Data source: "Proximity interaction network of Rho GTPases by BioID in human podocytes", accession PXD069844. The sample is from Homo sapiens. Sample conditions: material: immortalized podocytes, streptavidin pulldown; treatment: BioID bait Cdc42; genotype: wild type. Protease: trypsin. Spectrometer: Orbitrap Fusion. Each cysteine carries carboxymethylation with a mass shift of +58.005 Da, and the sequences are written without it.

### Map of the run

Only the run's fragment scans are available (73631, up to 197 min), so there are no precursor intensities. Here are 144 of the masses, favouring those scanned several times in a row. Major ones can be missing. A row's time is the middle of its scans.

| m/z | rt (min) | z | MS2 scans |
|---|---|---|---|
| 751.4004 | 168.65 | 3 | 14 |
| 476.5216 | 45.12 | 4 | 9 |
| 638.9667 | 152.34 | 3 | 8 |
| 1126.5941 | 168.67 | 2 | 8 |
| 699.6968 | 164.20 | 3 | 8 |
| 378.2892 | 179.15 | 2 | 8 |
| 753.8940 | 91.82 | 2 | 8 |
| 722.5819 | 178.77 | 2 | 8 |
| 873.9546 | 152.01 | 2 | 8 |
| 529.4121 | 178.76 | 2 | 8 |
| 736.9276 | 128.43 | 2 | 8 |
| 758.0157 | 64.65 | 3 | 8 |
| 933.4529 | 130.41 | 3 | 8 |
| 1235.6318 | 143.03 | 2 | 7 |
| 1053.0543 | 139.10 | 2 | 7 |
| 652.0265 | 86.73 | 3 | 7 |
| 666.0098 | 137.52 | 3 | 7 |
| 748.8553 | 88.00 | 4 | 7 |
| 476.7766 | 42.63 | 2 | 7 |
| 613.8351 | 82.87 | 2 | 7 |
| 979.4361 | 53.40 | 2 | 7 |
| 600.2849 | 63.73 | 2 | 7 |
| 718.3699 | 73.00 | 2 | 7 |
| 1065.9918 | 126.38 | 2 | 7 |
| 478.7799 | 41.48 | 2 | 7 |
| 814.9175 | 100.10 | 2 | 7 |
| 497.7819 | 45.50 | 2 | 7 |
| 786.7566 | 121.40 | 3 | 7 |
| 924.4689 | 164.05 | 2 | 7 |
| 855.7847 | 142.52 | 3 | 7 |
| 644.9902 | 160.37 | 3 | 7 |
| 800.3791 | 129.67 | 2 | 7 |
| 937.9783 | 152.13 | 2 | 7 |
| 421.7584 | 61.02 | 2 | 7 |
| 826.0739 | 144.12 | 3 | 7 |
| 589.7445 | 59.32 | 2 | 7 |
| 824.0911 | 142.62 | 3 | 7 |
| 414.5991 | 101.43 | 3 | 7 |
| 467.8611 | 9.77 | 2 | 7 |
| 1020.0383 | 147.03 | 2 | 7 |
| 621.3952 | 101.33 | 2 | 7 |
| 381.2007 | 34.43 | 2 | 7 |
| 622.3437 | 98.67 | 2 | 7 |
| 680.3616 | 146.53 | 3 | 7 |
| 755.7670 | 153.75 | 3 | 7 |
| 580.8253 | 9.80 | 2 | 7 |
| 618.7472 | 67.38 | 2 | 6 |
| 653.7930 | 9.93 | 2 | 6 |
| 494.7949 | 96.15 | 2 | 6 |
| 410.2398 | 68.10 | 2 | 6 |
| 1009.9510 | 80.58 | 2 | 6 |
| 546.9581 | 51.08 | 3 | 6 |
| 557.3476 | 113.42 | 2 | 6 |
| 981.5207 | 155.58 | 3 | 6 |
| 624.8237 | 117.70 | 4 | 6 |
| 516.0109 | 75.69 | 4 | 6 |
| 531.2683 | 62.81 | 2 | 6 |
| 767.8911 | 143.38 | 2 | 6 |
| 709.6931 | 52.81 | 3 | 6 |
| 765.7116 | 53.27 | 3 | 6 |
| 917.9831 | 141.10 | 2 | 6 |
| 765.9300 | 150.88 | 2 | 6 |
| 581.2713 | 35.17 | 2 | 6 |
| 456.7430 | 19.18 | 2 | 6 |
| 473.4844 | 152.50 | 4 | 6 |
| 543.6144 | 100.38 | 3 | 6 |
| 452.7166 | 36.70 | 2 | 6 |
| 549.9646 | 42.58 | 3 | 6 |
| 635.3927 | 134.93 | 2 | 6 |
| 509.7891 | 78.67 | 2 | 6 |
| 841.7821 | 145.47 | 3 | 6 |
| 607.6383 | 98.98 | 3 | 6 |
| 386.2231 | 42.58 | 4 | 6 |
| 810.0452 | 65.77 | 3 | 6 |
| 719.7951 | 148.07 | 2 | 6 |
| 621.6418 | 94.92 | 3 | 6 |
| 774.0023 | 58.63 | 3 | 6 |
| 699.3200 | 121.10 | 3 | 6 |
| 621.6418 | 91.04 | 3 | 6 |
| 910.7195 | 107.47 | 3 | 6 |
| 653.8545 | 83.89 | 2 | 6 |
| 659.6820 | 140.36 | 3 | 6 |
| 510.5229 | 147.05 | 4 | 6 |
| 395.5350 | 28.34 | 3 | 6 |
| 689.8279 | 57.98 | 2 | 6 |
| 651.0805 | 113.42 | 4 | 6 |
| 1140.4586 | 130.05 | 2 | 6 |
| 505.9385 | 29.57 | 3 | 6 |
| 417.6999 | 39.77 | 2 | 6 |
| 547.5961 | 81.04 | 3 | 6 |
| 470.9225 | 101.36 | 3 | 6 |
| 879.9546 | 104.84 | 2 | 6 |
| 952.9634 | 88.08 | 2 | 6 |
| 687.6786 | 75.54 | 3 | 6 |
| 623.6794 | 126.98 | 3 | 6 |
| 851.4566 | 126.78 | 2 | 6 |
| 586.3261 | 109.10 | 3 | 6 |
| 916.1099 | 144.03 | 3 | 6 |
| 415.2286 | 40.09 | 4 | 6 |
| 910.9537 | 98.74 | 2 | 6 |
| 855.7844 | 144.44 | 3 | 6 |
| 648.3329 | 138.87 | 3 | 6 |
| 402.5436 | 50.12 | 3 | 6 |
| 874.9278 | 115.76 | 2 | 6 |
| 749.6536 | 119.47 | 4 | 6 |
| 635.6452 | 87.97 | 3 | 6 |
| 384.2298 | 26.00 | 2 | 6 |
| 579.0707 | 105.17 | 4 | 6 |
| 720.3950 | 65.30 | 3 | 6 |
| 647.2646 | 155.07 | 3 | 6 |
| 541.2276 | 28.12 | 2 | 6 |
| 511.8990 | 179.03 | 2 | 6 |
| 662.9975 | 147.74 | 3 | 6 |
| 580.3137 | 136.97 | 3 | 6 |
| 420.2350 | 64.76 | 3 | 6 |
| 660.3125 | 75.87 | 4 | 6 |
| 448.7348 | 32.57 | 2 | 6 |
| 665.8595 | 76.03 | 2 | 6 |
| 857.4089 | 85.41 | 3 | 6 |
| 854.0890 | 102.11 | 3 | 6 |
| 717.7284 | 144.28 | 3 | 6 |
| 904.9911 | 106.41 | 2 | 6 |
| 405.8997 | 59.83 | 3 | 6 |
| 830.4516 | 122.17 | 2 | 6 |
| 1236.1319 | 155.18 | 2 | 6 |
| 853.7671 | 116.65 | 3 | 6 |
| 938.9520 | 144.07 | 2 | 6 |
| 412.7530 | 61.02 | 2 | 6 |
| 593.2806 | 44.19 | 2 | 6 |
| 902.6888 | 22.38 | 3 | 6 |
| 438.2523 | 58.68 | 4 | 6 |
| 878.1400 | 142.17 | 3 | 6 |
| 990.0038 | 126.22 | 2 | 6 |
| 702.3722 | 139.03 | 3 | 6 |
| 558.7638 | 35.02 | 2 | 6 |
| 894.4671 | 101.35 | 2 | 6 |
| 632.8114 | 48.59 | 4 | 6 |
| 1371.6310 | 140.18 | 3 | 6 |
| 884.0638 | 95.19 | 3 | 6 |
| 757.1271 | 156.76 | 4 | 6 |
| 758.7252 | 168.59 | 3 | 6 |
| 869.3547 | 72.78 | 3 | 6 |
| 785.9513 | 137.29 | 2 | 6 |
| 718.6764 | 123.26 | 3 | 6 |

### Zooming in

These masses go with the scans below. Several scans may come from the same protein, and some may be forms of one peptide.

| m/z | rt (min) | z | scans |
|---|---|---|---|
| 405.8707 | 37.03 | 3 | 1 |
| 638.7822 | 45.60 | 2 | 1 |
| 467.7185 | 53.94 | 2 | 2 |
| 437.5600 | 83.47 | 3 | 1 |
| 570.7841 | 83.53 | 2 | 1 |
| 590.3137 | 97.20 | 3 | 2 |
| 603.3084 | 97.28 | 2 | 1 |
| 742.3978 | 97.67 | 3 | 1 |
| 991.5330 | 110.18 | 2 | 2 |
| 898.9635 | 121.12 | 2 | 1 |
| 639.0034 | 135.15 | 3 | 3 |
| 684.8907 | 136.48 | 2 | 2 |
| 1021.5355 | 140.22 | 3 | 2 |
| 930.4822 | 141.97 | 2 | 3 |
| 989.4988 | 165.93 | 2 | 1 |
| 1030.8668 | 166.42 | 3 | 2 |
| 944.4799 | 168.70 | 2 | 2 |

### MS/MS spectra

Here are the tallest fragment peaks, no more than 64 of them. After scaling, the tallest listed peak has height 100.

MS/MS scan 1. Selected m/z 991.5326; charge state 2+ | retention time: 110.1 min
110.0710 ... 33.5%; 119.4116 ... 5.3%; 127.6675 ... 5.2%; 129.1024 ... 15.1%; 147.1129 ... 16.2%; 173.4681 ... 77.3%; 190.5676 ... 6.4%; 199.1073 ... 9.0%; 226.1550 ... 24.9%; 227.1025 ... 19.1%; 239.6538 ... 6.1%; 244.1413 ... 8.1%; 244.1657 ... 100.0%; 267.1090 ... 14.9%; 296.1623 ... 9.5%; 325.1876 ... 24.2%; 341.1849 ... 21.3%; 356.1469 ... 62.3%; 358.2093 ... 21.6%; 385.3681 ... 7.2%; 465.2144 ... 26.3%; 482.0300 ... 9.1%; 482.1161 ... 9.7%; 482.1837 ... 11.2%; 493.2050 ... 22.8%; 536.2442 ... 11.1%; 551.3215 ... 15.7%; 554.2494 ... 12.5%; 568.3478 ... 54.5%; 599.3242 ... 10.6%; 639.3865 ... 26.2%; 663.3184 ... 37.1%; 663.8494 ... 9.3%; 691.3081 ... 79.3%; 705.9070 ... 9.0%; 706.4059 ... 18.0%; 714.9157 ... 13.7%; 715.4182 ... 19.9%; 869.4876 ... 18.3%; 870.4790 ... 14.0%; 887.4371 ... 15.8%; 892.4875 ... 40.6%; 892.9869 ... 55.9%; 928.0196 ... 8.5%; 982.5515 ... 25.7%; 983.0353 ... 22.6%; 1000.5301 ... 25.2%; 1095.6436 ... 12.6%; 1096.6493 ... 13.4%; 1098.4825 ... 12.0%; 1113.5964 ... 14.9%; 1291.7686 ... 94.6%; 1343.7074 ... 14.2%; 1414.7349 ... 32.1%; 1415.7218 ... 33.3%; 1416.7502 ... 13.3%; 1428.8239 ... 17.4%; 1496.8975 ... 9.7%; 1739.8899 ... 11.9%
Fragment annotation: 147.1129 y1 +K, 244.1657 y2 +P, 358.2093 y3 +N, 568.3478 y5 +PL, 639.3865 y6 +A, 869.4876 y8 +TE, 982.5515 y9 +L, 1095.6436 y10 +L, 1291.7686 y12 +PV, 1428.8239 y13 +H, 714.9157 y13++, 892.4875 y16++ +PEE, 928.0196 y17++ +A, 199.1073 b2 +(fo)-VA, 296.1623 b3 +P, 554.2494 b5 +EE, 691.3081 b6 +H, 887.4371 b8 +PV, 1113.5964 b10 +LL, 1343.7074 b12 +TE, 1414.7349 b13 +A, 129.1024 y1-H2O, 226.1550 y2-H2O, 341.1849 y3-NH3, 551.3215 y5-NH3, 705.9070 y13-H2O++, 706.4059 y13-NH3++, 536.2442 b5-H2O, 983.0353 p-NH3++, 227.1025 internal-PE, 267.1090 internal-EH, 325.1876 internal-PLN, 356.1469 internal-PEE, 493.2050 internal-PEEH, 110.0710 H immonium, 715.4182 y13++ M+1, 892.9869 y16++ M+1, 1096.6493 y10 M+1
Candidates:
* (fo)-VAPEEHPVLLTEAPLNPK	0.85

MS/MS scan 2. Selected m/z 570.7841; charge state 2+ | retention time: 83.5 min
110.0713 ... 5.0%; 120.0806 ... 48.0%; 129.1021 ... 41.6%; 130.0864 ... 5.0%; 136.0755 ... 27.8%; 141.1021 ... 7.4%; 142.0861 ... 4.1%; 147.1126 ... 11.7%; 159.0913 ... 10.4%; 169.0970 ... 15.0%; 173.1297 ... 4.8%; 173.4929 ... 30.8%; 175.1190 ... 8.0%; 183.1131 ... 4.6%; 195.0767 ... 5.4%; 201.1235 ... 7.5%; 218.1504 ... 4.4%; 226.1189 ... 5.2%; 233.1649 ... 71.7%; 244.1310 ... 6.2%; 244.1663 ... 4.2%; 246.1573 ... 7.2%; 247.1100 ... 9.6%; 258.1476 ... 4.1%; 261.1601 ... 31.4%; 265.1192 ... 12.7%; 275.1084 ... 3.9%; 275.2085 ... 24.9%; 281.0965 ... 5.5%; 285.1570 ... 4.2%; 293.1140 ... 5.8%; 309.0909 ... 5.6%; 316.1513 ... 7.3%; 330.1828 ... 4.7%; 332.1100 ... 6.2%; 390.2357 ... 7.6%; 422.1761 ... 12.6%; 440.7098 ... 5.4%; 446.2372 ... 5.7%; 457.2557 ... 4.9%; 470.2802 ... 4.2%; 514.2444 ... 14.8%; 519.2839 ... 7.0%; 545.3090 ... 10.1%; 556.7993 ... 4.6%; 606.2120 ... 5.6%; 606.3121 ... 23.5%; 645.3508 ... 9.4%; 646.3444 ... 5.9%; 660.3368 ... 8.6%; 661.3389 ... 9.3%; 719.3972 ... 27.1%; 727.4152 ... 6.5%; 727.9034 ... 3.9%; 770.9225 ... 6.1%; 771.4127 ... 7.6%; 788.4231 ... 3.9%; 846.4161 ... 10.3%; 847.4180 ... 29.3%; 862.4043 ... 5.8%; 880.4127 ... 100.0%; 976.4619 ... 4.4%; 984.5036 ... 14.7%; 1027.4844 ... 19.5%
Fragment annotation: 147.1126 y1 +K, 275.2085 y2 +K, 390.2357 y3 +D, 519.2839 y4 +E, 606.3121 y5 +S, 719.3972 y6 +L, 880.4127 y7 +C, 440.7098 y7++, 1027.4844 y8 +F, 514.2444 y8++, 261.1601 b2 +LF, 422.1761 b3 +C, 129.1021 y1-H2O, 130.0864 y1-NH3, 862.4043 y7-H2O, 233.1649 a2, 173.1297 internal-LS-CO, 183.1131 internal-LS-H2O, 201.1235 internal-LS, 244.1310 internal-DK, 247.1100 internal-CL-CO, 275.1084 internal-CL, 281.0965 internal-FC-CO, 309.0909 internal-FC, 332.1100 internal-SED, 120.0806 F immonium
Candidates:
* LFCLSEDKK	0.99

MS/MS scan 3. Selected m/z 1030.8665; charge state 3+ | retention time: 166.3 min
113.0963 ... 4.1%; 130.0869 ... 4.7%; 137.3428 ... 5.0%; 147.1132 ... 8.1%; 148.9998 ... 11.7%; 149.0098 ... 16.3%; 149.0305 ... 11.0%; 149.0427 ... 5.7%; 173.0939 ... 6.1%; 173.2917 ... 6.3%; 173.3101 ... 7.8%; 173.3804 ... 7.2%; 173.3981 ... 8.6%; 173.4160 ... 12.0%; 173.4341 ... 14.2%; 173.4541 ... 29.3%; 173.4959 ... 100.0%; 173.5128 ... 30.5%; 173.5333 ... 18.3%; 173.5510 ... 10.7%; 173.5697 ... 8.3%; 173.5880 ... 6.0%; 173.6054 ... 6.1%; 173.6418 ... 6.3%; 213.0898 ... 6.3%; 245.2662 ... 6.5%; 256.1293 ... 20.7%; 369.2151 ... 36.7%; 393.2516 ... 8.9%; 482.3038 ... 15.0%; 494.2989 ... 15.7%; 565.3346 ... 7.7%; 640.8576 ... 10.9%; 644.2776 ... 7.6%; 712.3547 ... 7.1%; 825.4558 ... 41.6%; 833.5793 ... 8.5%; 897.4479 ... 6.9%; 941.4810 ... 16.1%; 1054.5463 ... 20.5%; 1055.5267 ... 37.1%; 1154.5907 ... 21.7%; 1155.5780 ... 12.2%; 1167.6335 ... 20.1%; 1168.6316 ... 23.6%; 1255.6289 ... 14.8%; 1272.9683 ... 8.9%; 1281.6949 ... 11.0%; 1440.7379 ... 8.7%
Fragment annotation: 147.1132 y1 +K, 393.2516 y3 +FV, 494.2989 y4 +T, 565.3346 y5 +A, 825.4558 y7 +PY, 1154.5907 y10 +VDD, 1255.6289 y11 +T, 256.1293 b2 +(fo)-NI, 369.2151 b3 +I, 482.3038 b4 +L, 1054.5463 b9, 1167.6335 b10 +I, 640.8576 b11++ +L, 130.0869 y1-NH3, 897.4479 y17-NH3++, 1168.6316 b10 M+1
Candidates:
* (fo)-NIILEEGKEILVGDVGQTVDDPYATFVK	0.40

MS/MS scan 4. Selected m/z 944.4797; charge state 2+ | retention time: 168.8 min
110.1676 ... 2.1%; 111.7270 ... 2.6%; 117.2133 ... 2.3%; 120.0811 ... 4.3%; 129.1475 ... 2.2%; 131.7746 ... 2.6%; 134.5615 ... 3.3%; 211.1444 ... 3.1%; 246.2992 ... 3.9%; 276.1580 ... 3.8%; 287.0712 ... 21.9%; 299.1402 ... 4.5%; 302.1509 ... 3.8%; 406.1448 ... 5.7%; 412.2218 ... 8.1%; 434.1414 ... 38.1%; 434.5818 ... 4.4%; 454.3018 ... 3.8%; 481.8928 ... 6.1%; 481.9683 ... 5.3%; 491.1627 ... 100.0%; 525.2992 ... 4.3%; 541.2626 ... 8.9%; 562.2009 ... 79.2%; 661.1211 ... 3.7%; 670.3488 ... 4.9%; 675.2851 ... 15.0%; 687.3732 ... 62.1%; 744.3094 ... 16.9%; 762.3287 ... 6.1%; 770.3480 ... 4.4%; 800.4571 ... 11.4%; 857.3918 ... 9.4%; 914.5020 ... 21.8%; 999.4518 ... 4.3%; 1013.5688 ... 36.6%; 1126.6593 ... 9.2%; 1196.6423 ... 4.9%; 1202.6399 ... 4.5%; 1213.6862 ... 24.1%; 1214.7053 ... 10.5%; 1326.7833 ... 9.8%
Fragment annotation: 276.1580 y2 +EK, 687.3732 y6, 800.4571 y7 +L, 914.5020 y8 +N, 1013.5688 y9 +V, 1126.6593 y10 +I, 1213.6862 y11 +S, 1326.7833 y12 +L, 287.0712 b2 +(fo)-CP, 434.1414 b3 +F, 491.1627 b4 +G, 562.2009 b5 +A, 675.2851 b6 +L, 670.3488 y6-NH3, 744.3094 b7-H2O, 857.3918 b8-H2O, 406.1448 a3, 211.1444 internal-LP, 302.1509 internal-PFG, 412.2218 internal-NLPS, 541.2626 internal-PSNLE, 120.0811 F immonium
Candidates:
* (fo)-CPFGALSIVNLPSNLEK	0.90

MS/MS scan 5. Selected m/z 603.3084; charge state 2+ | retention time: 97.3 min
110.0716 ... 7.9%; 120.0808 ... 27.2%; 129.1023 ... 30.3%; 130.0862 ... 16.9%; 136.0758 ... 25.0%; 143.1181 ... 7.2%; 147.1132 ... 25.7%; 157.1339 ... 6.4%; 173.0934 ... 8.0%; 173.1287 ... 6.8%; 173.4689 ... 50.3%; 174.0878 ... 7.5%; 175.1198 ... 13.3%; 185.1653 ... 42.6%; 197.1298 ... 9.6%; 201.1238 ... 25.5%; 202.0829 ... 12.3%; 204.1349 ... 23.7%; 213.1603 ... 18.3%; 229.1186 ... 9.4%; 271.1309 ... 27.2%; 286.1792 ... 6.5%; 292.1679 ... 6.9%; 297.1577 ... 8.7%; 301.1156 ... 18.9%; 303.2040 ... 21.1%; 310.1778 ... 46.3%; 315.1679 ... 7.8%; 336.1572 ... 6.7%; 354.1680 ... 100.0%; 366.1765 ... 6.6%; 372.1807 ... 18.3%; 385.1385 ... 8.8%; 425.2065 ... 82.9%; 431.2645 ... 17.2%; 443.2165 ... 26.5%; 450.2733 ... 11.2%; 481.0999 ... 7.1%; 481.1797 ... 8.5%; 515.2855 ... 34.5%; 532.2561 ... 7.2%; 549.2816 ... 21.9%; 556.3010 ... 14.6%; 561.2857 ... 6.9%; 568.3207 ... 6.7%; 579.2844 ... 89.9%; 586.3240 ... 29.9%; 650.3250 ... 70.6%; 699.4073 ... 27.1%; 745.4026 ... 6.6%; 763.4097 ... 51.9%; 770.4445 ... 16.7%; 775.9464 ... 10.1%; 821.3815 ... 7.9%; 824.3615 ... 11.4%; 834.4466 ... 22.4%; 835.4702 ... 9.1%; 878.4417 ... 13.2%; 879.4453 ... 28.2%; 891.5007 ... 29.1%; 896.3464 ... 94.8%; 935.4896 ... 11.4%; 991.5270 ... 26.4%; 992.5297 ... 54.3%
Fragment annotation: 147.1132 y1 +K, 579.2844 y5, 650.3250 y6 +A, 763.4097 y7 +L, 834.4466 y8 +A, 935.4896 y9 +T, 271.1309 b2 +(fo)-EI, 372.1807 b3 +T, 443.2165 b4 +A, 556.3010 b5 +L, 129.1023 y1-H2O, 130.0862 y1-NH3, 515.2855 y5-CH4SO, 586.3240 y6-CH4SO, 699.4073 y7-CH4SO, 745.4026 y7-H2O, 770.4445 y8-CH4SO, 354.1680 b3-H2O, 425.2065 b4-H2O, 286.1792 internal-ITA
Candidates:
* (fo)-EITALAPSTM(ox)K	0.90

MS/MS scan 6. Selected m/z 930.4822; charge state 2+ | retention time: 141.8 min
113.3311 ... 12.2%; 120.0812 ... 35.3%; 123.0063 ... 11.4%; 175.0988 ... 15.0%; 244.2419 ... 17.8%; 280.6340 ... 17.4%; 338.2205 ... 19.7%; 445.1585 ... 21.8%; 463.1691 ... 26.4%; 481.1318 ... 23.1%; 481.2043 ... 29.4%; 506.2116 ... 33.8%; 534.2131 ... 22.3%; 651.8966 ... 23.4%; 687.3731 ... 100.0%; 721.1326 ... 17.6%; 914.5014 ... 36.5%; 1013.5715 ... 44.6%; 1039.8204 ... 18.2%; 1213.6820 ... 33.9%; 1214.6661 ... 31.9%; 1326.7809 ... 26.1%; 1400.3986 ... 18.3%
Relative to scan 4, the neutral mass is about 27.99 Da lighter. Shared peaks include scan 4's y6, y8, y9, y11 and y12. Moved by the same mass: scan 4's b4 to 463.1691.
Fragment annotation: 687.3731 y6, 914.5014 y8 +NL, 1013.5715 y9 +V, 1213.6820 y11 +SI, 1326.7809 y12 +L, 463.1691 b4, 445.1585 b4-H2O, 120.0812 F immonium
Candidates:
* CPFGALSIVNLPSNLEK	0.90

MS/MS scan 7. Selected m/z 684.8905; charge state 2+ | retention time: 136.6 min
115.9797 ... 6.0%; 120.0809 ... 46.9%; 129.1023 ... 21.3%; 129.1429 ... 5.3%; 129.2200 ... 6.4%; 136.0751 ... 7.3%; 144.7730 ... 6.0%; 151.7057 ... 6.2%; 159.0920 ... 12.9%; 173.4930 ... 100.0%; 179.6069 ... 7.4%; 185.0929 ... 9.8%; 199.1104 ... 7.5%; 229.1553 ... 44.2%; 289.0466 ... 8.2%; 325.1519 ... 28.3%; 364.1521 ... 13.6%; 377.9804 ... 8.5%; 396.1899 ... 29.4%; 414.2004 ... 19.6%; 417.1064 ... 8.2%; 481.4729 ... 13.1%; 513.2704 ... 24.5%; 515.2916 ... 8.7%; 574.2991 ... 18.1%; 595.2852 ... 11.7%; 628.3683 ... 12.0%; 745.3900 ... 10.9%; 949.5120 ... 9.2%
Fragment annotation: 229.1553 y2 +PL, 199.1104 b2 +(fo)-LG, 414.2004 b5 +GSA, 513.2704 b6 +V, 325.1519 b4-H2O, 396.1899 b5-H2O
Candidates:
* (fo)-LGGSAVISLEGKPL	0.40

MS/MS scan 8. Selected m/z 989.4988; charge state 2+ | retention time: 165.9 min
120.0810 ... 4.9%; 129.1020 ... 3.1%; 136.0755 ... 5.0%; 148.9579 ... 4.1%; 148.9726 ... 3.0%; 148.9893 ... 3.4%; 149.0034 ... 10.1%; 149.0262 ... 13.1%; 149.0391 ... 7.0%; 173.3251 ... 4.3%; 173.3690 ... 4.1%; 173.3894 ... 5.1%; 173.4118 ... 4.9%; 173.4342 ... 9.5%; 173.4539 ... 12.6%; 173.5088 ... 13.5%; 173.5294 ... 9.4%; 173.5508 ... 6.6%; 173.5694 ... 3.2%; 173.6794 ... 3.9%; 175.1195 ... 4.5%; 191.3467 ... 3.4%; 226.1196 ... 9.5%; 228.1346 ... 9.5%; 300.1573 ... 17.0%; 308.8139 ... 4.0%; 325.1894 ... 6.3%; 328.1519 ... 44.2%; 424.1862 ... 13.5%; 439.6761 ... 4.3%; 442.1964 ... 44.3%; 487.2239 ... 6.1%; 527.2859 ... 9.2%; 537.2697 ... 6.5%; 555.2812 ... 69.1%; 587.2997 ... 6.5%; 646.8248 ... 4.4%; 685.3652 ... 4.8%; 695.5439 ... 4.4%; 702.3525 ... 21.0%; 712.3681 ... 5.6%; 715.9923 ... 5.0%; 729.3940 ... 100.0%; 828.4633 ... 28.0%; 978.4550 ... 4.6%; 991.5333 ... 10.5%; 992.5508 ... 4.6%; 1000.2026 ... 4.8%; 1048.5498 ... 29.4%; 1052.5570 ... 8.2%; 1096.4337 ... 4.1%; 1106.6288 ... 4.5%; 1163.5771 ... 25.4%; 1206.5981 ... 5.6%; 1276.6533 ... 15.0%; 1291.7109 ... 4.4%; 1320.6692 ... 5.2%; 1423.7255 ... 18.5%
Fragment annotation: 175.1195 y1 +R, 729.3940 y6, 828.4633 y7 +V, 991.5333 y8 +Y, 1048.5498 y9 +G, 1163.5771 y10 +D, 1276.6533 y11 +L, 1423.7255 y12 +F, 712.3681 y12++, 328.1519 b3 +(fo)-EGI, 442.1964 b4 +N, 555.2812 b5 +I, 702.3525 b6 +F, 424.1862 b4-H2O, 537.2697 b5-H2O, 300.1573 a3, 527.2859 a5, 228.1346 internal-IN, 120.0810 F immonium, 136.0755 Y immonium
Candidates:
* (fo)-EGINIFLDGYVPTENLR	0.90

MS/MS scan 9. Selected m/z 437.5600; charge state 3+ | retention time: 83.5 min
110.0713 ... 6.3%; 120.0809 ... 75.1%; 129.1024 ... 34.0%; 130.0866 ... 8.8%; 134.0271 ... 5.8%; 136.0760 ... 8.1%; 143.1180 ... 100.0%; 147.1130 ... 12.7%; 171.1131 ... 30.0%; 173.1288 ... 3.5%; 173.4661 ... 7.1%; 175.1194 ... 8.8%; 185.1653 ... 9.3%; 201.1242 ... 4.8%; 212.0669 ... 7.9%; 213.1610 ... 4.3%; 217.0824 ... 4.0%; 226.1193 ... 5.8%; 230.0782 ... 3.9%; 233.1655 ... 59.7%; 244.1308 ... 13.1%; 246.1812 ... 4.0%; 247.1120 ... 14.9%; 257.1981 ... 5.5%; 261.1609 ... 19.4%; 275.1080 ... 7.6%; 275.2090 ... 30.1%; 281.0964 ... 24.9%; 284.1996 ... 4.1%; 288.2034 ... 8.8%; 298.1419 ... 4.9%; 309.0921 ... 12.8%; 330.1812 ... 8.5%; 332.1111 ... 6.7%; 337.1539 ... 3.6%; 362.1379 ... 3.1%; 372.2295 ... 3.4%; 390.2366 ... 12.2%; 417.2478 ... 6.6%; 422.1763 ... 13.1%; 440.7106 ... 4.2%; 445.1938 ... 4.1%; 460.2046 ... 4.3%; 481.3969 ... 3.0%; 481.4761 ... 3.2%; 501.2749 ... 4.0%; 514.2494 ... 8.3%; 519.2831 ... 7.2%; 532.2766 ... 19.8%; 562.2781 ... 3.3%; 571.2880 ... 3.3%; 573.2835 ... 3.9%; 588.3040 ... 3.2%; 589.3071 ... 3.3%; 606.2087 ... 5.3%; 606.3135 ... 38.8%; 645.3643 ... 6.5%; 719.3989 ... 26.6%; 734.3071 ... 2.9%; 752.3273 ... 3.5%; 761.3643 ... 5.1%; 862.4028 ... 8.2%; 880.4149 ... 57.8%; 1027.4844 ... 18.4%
Against scan 2, this peptide measures about 170.10 Da heavier. The peaks in common include that scan's y3, y4, y5, y6, y7, y7++, y8 and y8++.
Fragment annotation: 147.1130 y1 +K, 275.2090 y2 +K, 390.2366 y3 +D, 519.2831 y4 +E, 606.3135 y5 +S, 719.3989 y6 +L, 880.4149 y7 +C, 440.7106 y7++, 1027.4844 y8 +F, 514.2494 y8++, 171.1131 b2 +AV, 284.1996 b3 +L, 129.1024 y1-H2O, 130.0866 y1-NH3, 257.1981 y2-H2O, 372.2295 y3-H2O, 501.2749 y4-H2O, 588.3040 y5-H2O, 862.4028 y7-H2O, 562.2781 y9-NH3++, 143.1180 a2, 173.1288 internal-LS-CO, 185.1653 internal-VL-CO, 201.1242 internal-LS, 213.1610 internal-VL, 217.0824 internal-SE, 233.1655 internal-LF-CO, 244.1308 internal-DK, 247.1120 internal-CL-CO, 261.1609 internal-LF, 275.1080 internal-CL, 281.0964 internal-FC-CO, 309.0921 internal-FC, 332.1111 internal-SED, 362.1379 internal-CLS, 422.1763 internal-LFC, 445.1938 internal-LSED, 460.2046 internal-SEDK, 120.0809 F immonium
Candidates:
* AVLFCLSEDKK	0.99

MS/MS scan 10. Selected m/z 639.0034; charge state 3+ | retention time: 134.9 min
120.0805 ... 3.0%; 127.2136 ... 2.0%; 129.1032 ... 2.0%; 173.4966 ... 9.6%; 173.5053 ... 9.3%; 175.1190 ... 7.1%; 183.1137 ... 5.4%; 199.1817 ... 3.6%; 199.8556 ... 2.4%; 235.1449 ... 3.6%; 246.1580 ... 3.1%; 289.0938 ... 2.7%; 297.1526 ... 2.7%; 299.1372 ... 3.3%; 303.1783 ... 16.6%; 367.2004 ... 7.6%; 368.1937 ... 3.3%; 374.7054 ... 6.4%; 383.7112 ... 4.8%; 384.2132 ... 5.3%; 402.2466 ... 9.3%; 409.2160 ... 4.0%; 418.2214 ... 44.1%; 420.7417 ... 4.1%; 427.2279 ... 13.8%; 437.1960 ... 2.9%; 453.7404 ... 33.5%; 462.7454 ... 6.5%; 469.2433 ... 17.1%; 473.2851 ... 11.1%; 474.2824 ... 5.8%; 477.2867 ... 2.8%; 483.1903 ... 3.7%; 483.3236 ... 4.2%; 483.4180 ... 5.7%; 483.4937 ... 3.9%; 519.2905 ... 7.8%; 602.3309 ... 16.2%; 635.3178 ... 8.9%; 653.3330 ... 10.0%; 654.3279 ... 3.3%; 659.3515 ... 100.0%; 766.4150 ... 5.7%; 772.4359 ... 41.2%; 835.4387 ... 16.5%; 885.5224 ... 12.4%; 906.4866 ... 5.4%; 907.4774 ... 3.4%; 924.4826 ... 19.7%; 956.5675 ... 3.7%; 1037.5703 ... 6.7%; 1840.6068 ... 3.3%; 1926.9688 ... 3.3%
Fragment annotation: no assignments
Candidates: unassigned

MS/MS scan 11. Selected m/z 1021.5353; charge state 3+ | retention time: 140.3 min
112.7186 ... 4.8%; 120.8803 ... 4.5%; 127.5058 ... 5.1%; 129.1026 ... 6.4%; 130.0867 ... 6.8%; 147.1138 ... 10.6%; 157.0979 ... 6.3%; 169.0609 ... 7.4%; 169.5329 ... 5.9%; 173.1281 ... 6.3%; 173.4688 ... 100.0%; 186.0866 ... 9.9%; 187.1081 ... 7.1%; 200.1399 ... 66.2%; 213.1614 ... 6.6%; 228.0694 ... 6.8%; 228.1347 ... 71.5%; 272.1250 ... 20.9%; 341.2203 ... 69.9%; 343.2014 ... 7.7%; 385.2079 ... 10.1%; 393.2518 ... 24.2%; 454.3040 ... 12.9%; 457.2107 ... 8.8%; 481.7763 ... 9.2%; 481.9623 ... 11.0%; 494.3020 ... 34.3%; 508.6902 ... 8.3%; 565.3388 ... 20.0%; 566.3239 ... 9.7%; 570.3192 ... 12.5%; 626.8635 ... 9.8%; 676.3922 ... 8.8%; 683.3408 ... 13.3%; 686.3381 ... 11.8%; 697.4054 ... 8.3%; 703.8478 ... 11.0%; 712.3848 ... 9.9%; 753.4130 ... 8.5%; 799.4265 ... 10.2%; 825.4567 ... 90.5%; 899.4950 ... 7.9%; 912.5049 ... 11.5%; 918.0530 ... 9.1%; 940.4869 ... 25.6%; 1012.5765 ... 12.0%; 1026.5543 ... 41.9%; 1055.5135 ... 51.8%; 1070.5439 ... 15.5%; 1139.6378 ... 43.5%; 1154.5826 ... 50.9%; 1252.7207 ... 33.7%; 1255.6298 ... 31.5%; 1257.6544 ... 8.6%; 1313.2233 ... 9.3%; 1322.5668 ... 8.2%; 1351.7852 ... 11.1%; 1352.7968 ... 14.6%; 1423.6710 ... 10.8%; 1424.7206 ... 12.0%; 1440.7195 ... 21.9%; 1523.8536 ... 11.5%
Fragment annotation: 147.1138 y1 +K, 393.2518 y3 +FV, 494.3020 y4 +T, 565.3388 y5 +A, 825.4567 y7 +PY, 940.4869 y8 +D, 1055.5135 y9 +D, 1154.5826 y10 +V, 1255.6298 y11 +T, 1440.7195 y13 +GQ, 228.1347 b2 +NI, 341.2203 b3 +I, 454.3040 b4 +L, 712.3848 b6 +EE, 1026.5543 b9 +GKE, 1139.6378 b10 +I, 570.3192 b10++, 1252.7207 b11 +L, 626.8635 b11++, 1351.7852 b12 +V, 676.3922 b12++, 1523.8536 b14 +GD, 129.1026 y1-H2O, 130.0867 y1-NH3, 683.3408 y12-H2O++, 1423.6710 y13-NH3, 566.3239 b5-NH3, 753.4130 b14-H2O++, 200.1399 a2, 157.0979 internal-VG, 186.0866 internal-GQ, 213.1614 internal-LV, 272.1250 internal-VGD, 385.2079 internal-LVGD, 1352.7968 b12 M+1
Candidates:
* NIILEEGKEILVGDVGQTVDDPYATFVK	0.99

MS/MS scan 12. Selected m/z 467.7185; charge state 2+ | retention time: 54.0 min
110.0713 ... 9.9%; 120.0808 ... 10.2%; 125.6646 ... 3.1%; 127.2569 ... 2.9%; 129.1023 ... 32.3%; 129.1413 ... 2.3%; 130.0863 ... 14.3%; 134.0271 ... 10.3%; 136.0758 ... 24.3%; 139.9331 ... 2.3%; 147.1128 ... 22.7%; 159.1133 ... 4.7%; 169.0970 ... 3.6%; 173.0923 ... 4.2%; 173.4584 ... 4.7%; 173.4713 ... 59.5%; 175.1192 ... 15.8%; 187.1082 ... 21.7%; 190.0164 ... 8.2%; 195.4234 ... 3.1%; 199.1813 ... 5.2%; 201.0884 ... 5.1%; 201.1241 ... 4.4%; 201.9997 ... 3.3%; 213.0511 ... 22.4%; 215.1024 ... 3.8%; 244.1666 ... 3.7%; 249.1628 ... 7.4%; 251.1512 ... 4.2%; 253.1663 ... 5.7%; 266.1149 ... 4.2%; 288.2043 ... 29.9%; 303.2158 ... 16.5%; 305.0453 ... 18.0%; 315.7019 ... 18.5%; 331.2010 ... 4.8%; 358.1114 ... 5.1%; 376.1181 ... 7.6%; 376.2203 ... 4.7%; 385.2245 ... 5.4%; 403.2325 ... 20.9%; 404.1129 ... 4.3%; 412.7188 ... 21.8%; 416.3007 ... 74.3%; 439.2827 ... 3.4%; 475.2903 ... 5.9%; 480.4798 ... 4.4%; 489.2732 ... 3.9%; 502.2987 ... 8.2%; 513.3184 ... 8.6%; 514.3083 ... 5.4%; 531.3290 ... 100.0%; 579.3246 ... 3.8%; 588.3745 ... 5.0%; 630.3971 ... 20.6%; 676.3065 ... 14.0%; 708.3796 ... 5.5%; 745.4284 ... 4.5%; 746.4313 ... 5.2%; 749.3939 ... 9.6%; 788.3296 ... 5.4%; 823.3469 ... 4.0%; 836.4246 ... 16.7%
Fragment annotation: 147.1128 y1 +K, 303.2158 y2 +R, 416.3007 y3 +I, 531.3290 y4 +D, 630.3971 y5 +V, 315.7019 y5++, 745.4284 y6 +D, 190.0164 b1 +(fo)-C, 305.0453 b2 +D, 404.1129 b3 +V, 788.3296 b6 +DIR, 129.1023 y1-H2O, 130.0863 y1-NH3, 513.3184 y4-H2O, 376.1181 a3, 187.1082 internal-DV-CO, 215.1024 internal-DV, 385.2245 internal-DIR
Candidates:
* (fo)-CDVDIRK	0.90

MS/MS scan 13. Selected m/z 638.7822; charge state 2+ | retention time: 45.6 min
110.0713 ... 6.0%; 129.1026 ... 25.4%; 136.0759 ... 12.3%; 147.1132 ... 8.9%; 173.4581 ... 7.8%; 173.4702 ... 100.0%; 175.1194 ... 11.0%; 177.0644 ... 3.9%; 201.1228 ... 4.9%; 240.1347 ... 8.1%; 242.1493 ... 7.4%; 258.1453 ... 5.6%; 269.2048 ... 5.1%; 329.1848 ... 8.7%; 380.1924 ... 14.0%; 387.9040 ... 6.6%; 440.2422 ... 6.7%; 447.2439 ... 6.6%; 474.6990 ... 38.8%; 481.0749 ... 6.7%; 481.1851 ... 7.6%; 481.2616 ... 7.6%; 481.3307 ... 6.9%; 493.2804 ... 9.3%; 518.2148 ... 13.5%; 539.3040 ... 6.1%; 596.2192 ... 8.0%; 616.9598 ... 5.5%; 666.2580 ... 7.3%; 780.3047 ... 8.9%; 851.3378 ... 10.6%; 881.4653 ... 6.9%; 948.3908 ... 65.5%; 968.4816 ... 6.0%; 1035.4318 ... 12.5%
Fragment annotation: 175.1194 y1 +R, 666.2580 y5, 780.3047 y6 +N, 851.3378 y7 +A, 948.3908 y8 +P, 474.6990 y8++, 1035.4318 y9 +S, 518.2148 y9++, 242.1493 b3 +AGL, 329.1848 b4 +S, 240.1347 internal-GLS-H2O, 258.1453 internal-GLS
Candidates:
* AGLSPANCQSDR	0.99

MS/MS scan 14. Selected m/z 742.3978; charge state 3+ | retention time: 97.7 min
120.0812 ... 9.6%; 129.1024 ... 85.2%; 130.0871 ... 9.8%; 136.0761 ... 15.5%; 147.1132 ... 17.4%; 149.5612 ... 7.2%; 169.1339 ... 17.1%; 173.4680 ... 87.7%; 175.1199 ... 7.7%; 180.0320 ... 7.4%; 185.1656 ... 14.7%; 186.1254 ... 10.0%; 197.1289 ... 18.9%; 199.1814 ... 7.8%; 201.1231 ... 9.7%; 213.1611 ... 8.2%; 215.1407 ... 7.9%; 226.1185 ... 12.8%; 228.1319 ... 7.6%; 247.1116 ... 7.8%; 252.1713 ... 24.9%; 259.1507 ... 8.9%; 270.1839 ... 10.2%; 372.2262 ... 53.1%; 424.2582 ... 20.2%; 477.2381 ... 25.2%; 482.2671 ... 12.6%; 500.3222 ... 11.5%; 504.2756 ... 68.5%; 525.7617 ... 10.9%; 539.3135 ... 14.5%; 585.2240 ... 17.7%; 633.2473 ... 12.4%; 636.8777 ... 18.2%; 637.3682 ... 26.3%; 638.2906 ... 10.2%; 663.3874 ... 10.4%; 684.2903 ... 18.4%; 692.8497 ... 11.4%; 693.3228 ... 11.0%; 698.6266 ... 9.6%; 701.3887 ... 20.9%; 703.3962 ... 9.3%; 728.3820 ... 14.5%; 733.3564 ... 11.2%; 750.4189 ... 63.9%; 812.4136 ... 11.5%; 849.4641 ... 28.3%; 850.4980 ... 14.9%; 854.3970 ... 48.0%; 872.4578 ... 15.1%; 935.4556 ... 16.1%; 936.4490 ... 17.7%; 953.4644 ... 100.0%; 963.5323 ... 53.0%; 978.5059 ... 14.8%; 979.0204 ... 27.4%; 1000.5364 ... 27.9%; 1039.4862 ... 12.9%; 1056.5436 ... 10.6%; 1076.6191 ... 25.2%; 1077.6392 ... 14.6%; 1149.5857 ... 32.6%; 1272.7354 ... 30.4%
Fragment annotation: 147.1132 y1 +K, 372.2262 y3 +PQ, 500.3222 y4 +K, 663.3874 y5 +Y, 750.4189 y6 +S, 963.5323 y8 +NV, 1076.6191 y9 +L, 1272.7354 y11 +PV, 636.8777 y11++, 978.5059 y18++, 270.1839 b2 +(fo)-LK, 482.2671 b4 +PD, 854.3970 b8, 953.4644 b9 +V, 477.2381 b9++, 525.7617 b10++ +P, 1149.5857 b11 +V, 129.1024 y1-H2O, 130.0871 y1-NH3, 252.1713 b2-H2O, 175.1199 b3-H2O++, 935.4556 b9-H2O, 936.4490 b9-NH3, 169.1339 internal-VP-CO, 185.1656 internal-VL-CO, 197.1289 internal-VP, 213.1611 internal-VL, 226.1185 internal-PQ, 424.2582 internal-PVLN, 136.0761 Y immonium
Candidates:
* (fo)-LKPDEGGEVPVLNVSYKPQK	0.90

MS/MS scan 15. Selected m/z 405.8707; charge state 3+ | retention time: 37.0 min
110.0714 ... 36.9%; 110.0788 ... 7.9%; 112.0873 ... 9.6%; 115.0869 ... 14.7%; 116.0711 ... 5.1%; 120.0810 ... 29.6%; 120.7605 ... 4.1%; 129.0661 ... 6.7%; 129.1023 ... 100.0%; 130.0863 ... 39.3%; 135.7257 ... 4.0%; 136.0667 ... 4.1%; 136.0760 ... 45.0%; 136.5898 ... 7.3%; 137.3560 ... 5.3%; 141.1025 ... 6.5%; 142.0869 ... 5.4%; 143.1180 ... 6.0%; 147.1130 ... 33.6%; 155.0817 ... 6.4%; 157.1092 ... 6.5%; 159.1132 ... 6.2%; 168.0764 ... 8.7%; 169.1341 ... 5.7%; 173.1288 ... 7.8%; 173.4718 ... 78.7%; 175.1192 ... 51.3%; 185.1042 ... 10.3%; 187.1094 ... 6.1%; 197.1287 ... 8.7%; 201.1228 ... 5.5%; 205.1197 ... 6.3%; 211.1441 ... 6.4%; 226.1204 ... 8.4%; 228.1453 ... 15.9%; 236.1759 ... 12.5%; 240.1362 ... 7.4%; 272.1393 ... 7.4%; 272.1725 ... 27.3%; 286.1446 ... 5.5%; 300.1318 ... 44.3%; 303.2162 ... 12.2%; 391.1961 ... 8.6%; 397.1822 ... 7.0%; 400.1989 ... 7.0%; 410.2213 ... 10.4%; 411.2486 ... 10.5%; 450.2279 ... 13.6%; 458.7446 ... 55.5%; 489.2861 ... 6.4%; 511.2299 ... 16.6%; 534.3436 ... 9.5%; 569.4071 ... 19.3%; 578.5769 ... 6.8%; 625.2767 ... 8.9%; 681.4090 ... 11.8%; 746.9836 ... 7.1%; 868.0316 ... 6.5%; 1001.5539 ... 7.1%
Fragment annotation: 175.1192 y1 +R, 272.1725 y2 +P, 136.5898 y2++, 410.2213 y6++, 458.7446 y7++ +P, 185.1042 b1 +(fo)-R, 300.1318 b2 +D, 397.1822 b3 +P, 511.2299 b4 +N, 625.2767 b5 +N, 411.2486 y3-NH3, 450.2279 y7-NH3++, 157.1092 a1, 272.1393 a2, 400.1989 p-NH3+++, 112.0873 R-NH3 immonium, 136.0760 Y immonium
Candidates:
* (fo)-RDPNNYRPR	0.85

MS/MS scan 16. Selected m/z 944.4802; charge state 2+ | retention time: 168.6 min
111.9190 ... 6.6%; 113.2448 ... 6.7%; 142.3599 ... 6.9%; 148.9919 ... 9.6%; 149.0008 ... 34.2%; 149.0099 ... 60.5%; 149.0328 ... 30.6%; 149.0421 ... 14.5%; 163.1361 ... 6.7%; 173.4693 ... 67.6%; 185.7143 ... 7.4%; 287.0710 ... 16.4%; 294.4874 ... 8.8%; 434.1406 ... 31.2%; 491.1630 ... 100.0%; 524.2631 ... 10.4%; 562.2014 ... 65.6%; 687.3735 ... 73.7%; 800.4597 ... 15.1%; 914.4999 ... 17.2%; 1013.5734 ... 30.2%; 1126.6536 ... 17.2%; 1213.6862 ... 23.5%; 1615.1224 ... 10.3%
The same precursor as scan 4 and at about the same time. Shared peaks include scan 4's b4, b5, y6, y7, y8, y9, y10 and y11.
Fragment annotation: 687.3735 y6, 800.4597 y7 +L, 914.4999 y8 +N, 1013.5734 y9 +V, 1126.6536 y10 +I, 1213.6862 y11 +S, 287.0710 b2 +(fo)-CP, 434.1406 b3 +F, 491.1630 b4 +G, 562.2014 b5 +A
Candidates:
* (fo)-CPFGALSIVNLPSNLEK	0.90

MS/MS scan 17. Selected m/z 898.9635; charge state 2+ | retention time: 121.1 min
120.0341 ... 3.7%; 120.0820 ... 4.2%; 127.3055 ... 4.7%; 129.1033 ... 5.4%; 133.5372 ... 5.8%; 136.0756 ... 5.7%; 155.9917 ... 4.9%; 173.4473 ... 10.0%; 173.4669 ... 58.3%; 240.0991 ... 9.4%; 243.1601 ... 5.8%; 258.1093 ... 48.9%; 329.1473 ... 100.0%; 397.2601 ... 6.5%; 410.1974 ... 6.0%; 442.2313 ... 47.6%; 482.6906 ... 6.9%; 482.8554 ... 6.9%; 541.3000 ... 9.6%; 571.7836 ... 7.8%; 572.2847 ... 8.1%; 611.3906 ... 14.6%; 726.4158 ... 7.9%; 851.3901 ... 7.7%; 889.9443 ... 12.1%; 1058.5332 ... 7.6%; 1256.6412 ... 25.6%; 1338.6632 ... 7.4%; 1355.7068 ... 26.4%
Fragment annotation: 397.2601 y3 +HLK, 611.3906 y5 +LT, 726.4158 y6 +D, 1256.6412 y10, 1355.7068 y11 +V, 258.1093 b2 +(fo)-TQ, 329.1473 b3 +A, 442.2313 b4 +I, 541.3000 b5 +V, 129.1033 y1-H2O, 240.0991 b2-H2O
Candidates:
* (fo)-TQAIVCQQLDLTHLK	0.85

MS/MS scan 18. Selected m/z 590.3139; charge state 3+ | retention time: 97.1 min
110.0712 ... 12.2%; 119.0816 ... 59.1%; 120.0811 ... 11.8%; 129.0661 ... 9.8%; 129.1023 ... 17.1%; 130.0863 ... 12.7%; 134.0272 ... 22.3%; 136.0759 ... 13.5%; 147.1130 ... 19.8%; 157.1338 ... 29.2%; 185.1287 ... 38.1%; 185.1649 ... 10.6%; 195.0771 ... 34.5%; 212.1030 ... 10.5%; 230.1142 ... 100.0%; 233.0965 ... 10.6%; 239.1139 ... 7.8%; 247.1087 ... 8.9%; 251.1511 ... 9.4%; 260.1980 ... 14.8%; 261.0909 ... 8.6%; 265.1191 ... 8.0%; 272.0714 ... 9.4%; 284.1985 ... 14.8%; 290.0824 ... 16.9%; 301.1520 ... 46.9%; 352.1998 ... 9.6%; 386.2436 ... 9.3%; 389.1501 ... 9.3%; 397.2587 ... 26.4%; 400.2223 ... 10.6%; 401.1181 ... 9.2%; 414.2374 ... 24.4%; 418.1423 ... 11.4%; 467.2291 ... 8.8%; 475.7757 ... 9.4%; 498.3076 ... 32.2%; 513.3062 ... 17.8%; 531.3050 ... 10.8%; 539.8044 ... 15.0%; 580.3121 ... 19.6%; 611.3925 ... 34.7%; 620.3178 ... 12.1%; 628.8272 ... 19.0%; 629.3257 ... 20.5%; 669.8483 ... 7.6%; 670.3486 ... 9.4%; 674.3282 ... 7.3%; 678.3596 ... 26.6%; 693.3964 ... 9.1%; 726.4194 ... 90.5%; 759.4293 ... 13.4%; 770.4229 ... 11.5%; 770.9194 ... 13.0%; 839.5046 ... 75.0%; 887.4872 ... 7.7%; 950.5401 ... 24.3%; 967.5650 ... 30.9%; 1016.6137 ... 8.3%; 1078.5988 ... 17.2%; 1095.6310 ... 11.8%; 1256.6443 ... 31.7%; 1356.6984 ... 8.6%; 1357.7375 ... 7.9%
Relative to scan 17, the neutral mass is about 27.99 Da lighter. Recurring here: scan 17's y3, y5, y6 and y10. Shifted by that mass: that scan's b2 to 230.1142, b3 to 301.1520, b4 to 414.2374, b5 to 513.3062.
Fragment annotation: 147.1130 y1 +K, 260.1980 y2 +L, 397.2587 y3 +H, 498.3076 y4 +T, 611.3925 y5 +L, 726.4194 y6 +D, 839.5046 y7 +L, 967.5650 y8 +Q, 1095.6310 y9 +Q, 1256.6443 y10 +C, 628.8272 y10++, 678.3596 y11++ +V, 770.4229 y13++ +AI, 230.1142 b2 +TQ, 301.1520 b3 +A, 414.2374 b4 +I, 513.3062 b5 +V, 674.3282 b6 +C, 129.1023 y1-H2O, 130.0863 y1-NH3, 950.5401 y8-NH3, 475.7757 y8-NH3++, 1078.5988 y9-NH3, 539.8044 y9-NH3++, 620.3178 y10-NH3++, 669.8483 y11-NH3++, 212.1030 b2-H2O, 386.2436 a4, 157.1338 internal-AI-CO, 185.1287 internal-AI, 233.0965 internal-VC-CO, 239.1139 internal-TH, 251.1511 internal-HL, 261.0909 internal-VC, 284.1985 internal-AIV, 290.0824 internal-CQ, 352.1998 internal-LTH, 389.1501 internal-VCQ, 418.1423 internal-CQQ, 467.2291 internal-DLTH, 110.0712 H immonium, 629.3257 y10++ M+1, 670.3486 y11-NH3++ M+1, 770.9194 y13++ M+1
Candidates:
* TQAIVCQQLDLTHLK	0.99

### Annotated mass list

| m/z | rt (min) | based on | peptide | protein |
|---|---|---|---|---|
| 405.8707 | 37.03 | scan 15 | (fo)-RDPNNYRPR | ABCE1 |
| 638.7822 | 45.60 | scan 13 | AGLSPANCQSDR | BMS1 |
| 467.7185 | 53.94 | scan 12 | (fo)-CDVDIRK | ACTG1 (or a close relative) |
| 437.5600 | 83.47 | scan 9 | AVLFCLSEDKK | CFL1 |
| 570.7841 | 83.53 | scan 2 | LFCLSEDKK | CFL1 |
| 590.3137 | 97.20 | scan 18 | TQAIVCQQLDLTHLK | ABCE1 |
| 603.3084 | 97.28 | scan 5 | (fo)-EITALAPSTM(ox)K | ACTG1 (or a close relative) |
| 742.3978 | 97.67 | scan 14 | (fo)-LKPDEGGEVPVLNVSYKPQK | ABCE1 |
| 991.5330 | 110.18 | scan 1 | (fo)-VAPEEHPVLLTEAPLNPK | ACTG1 (or a close relative) |
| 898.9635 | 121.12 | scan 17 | (fo)-TQAIVCQQLDLTHLK | ABCE1 |
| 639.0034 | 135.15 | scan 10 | unassigned | - |
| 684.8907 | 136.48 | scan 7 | (fo)-LGGSAVISLEGKPL (only a guess) | CFL1, if the peptide is right |
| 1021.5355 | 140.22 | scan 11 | NIILEEGKEILVGDVGQTVDDPYATFVK | CFL1 |
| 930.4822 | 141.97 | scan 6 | CPFGALSIVNLPSNLEK | ABCE1 |
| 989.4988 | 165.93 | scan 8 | (fo)-EGINIFLDGYVPTENLR | ABCE1 |
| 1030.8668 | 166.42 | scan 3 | (fo)-NIILEEGKEILVGDVGQTVDDPYATFVK (only a guess) | CFL1, if the peptide is right |
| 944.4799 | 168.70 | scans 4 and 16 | (fo)-CPFGALSIVNLPSNLEK | ABCE1 |

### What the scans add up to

- Scans 1, 5 and 12: 3 peptides of Actin, cytoplasmic 2 (ACTG1, P63261). These scans cover residues 96-113, 285-291 and 316-326 of its 375 residues. Each could also come from a close relative.
- Scans 2, 9 and 11: 3 peptides of Cofilin-1 (CFL1, P23528). These scans cover residues 35-73 of its 166 residues. Scans 3 and 7 may belong here too.
- Scans 4, 6, 8, 14, 15, 16, 17 and 18: 5 peptides of ATP-binding cassette sub-family E member 1 (ABCE1, P61221). These scans cover residues 65-81, 196-210, 307-323, 396-415 and 568-576 of its 599 residues.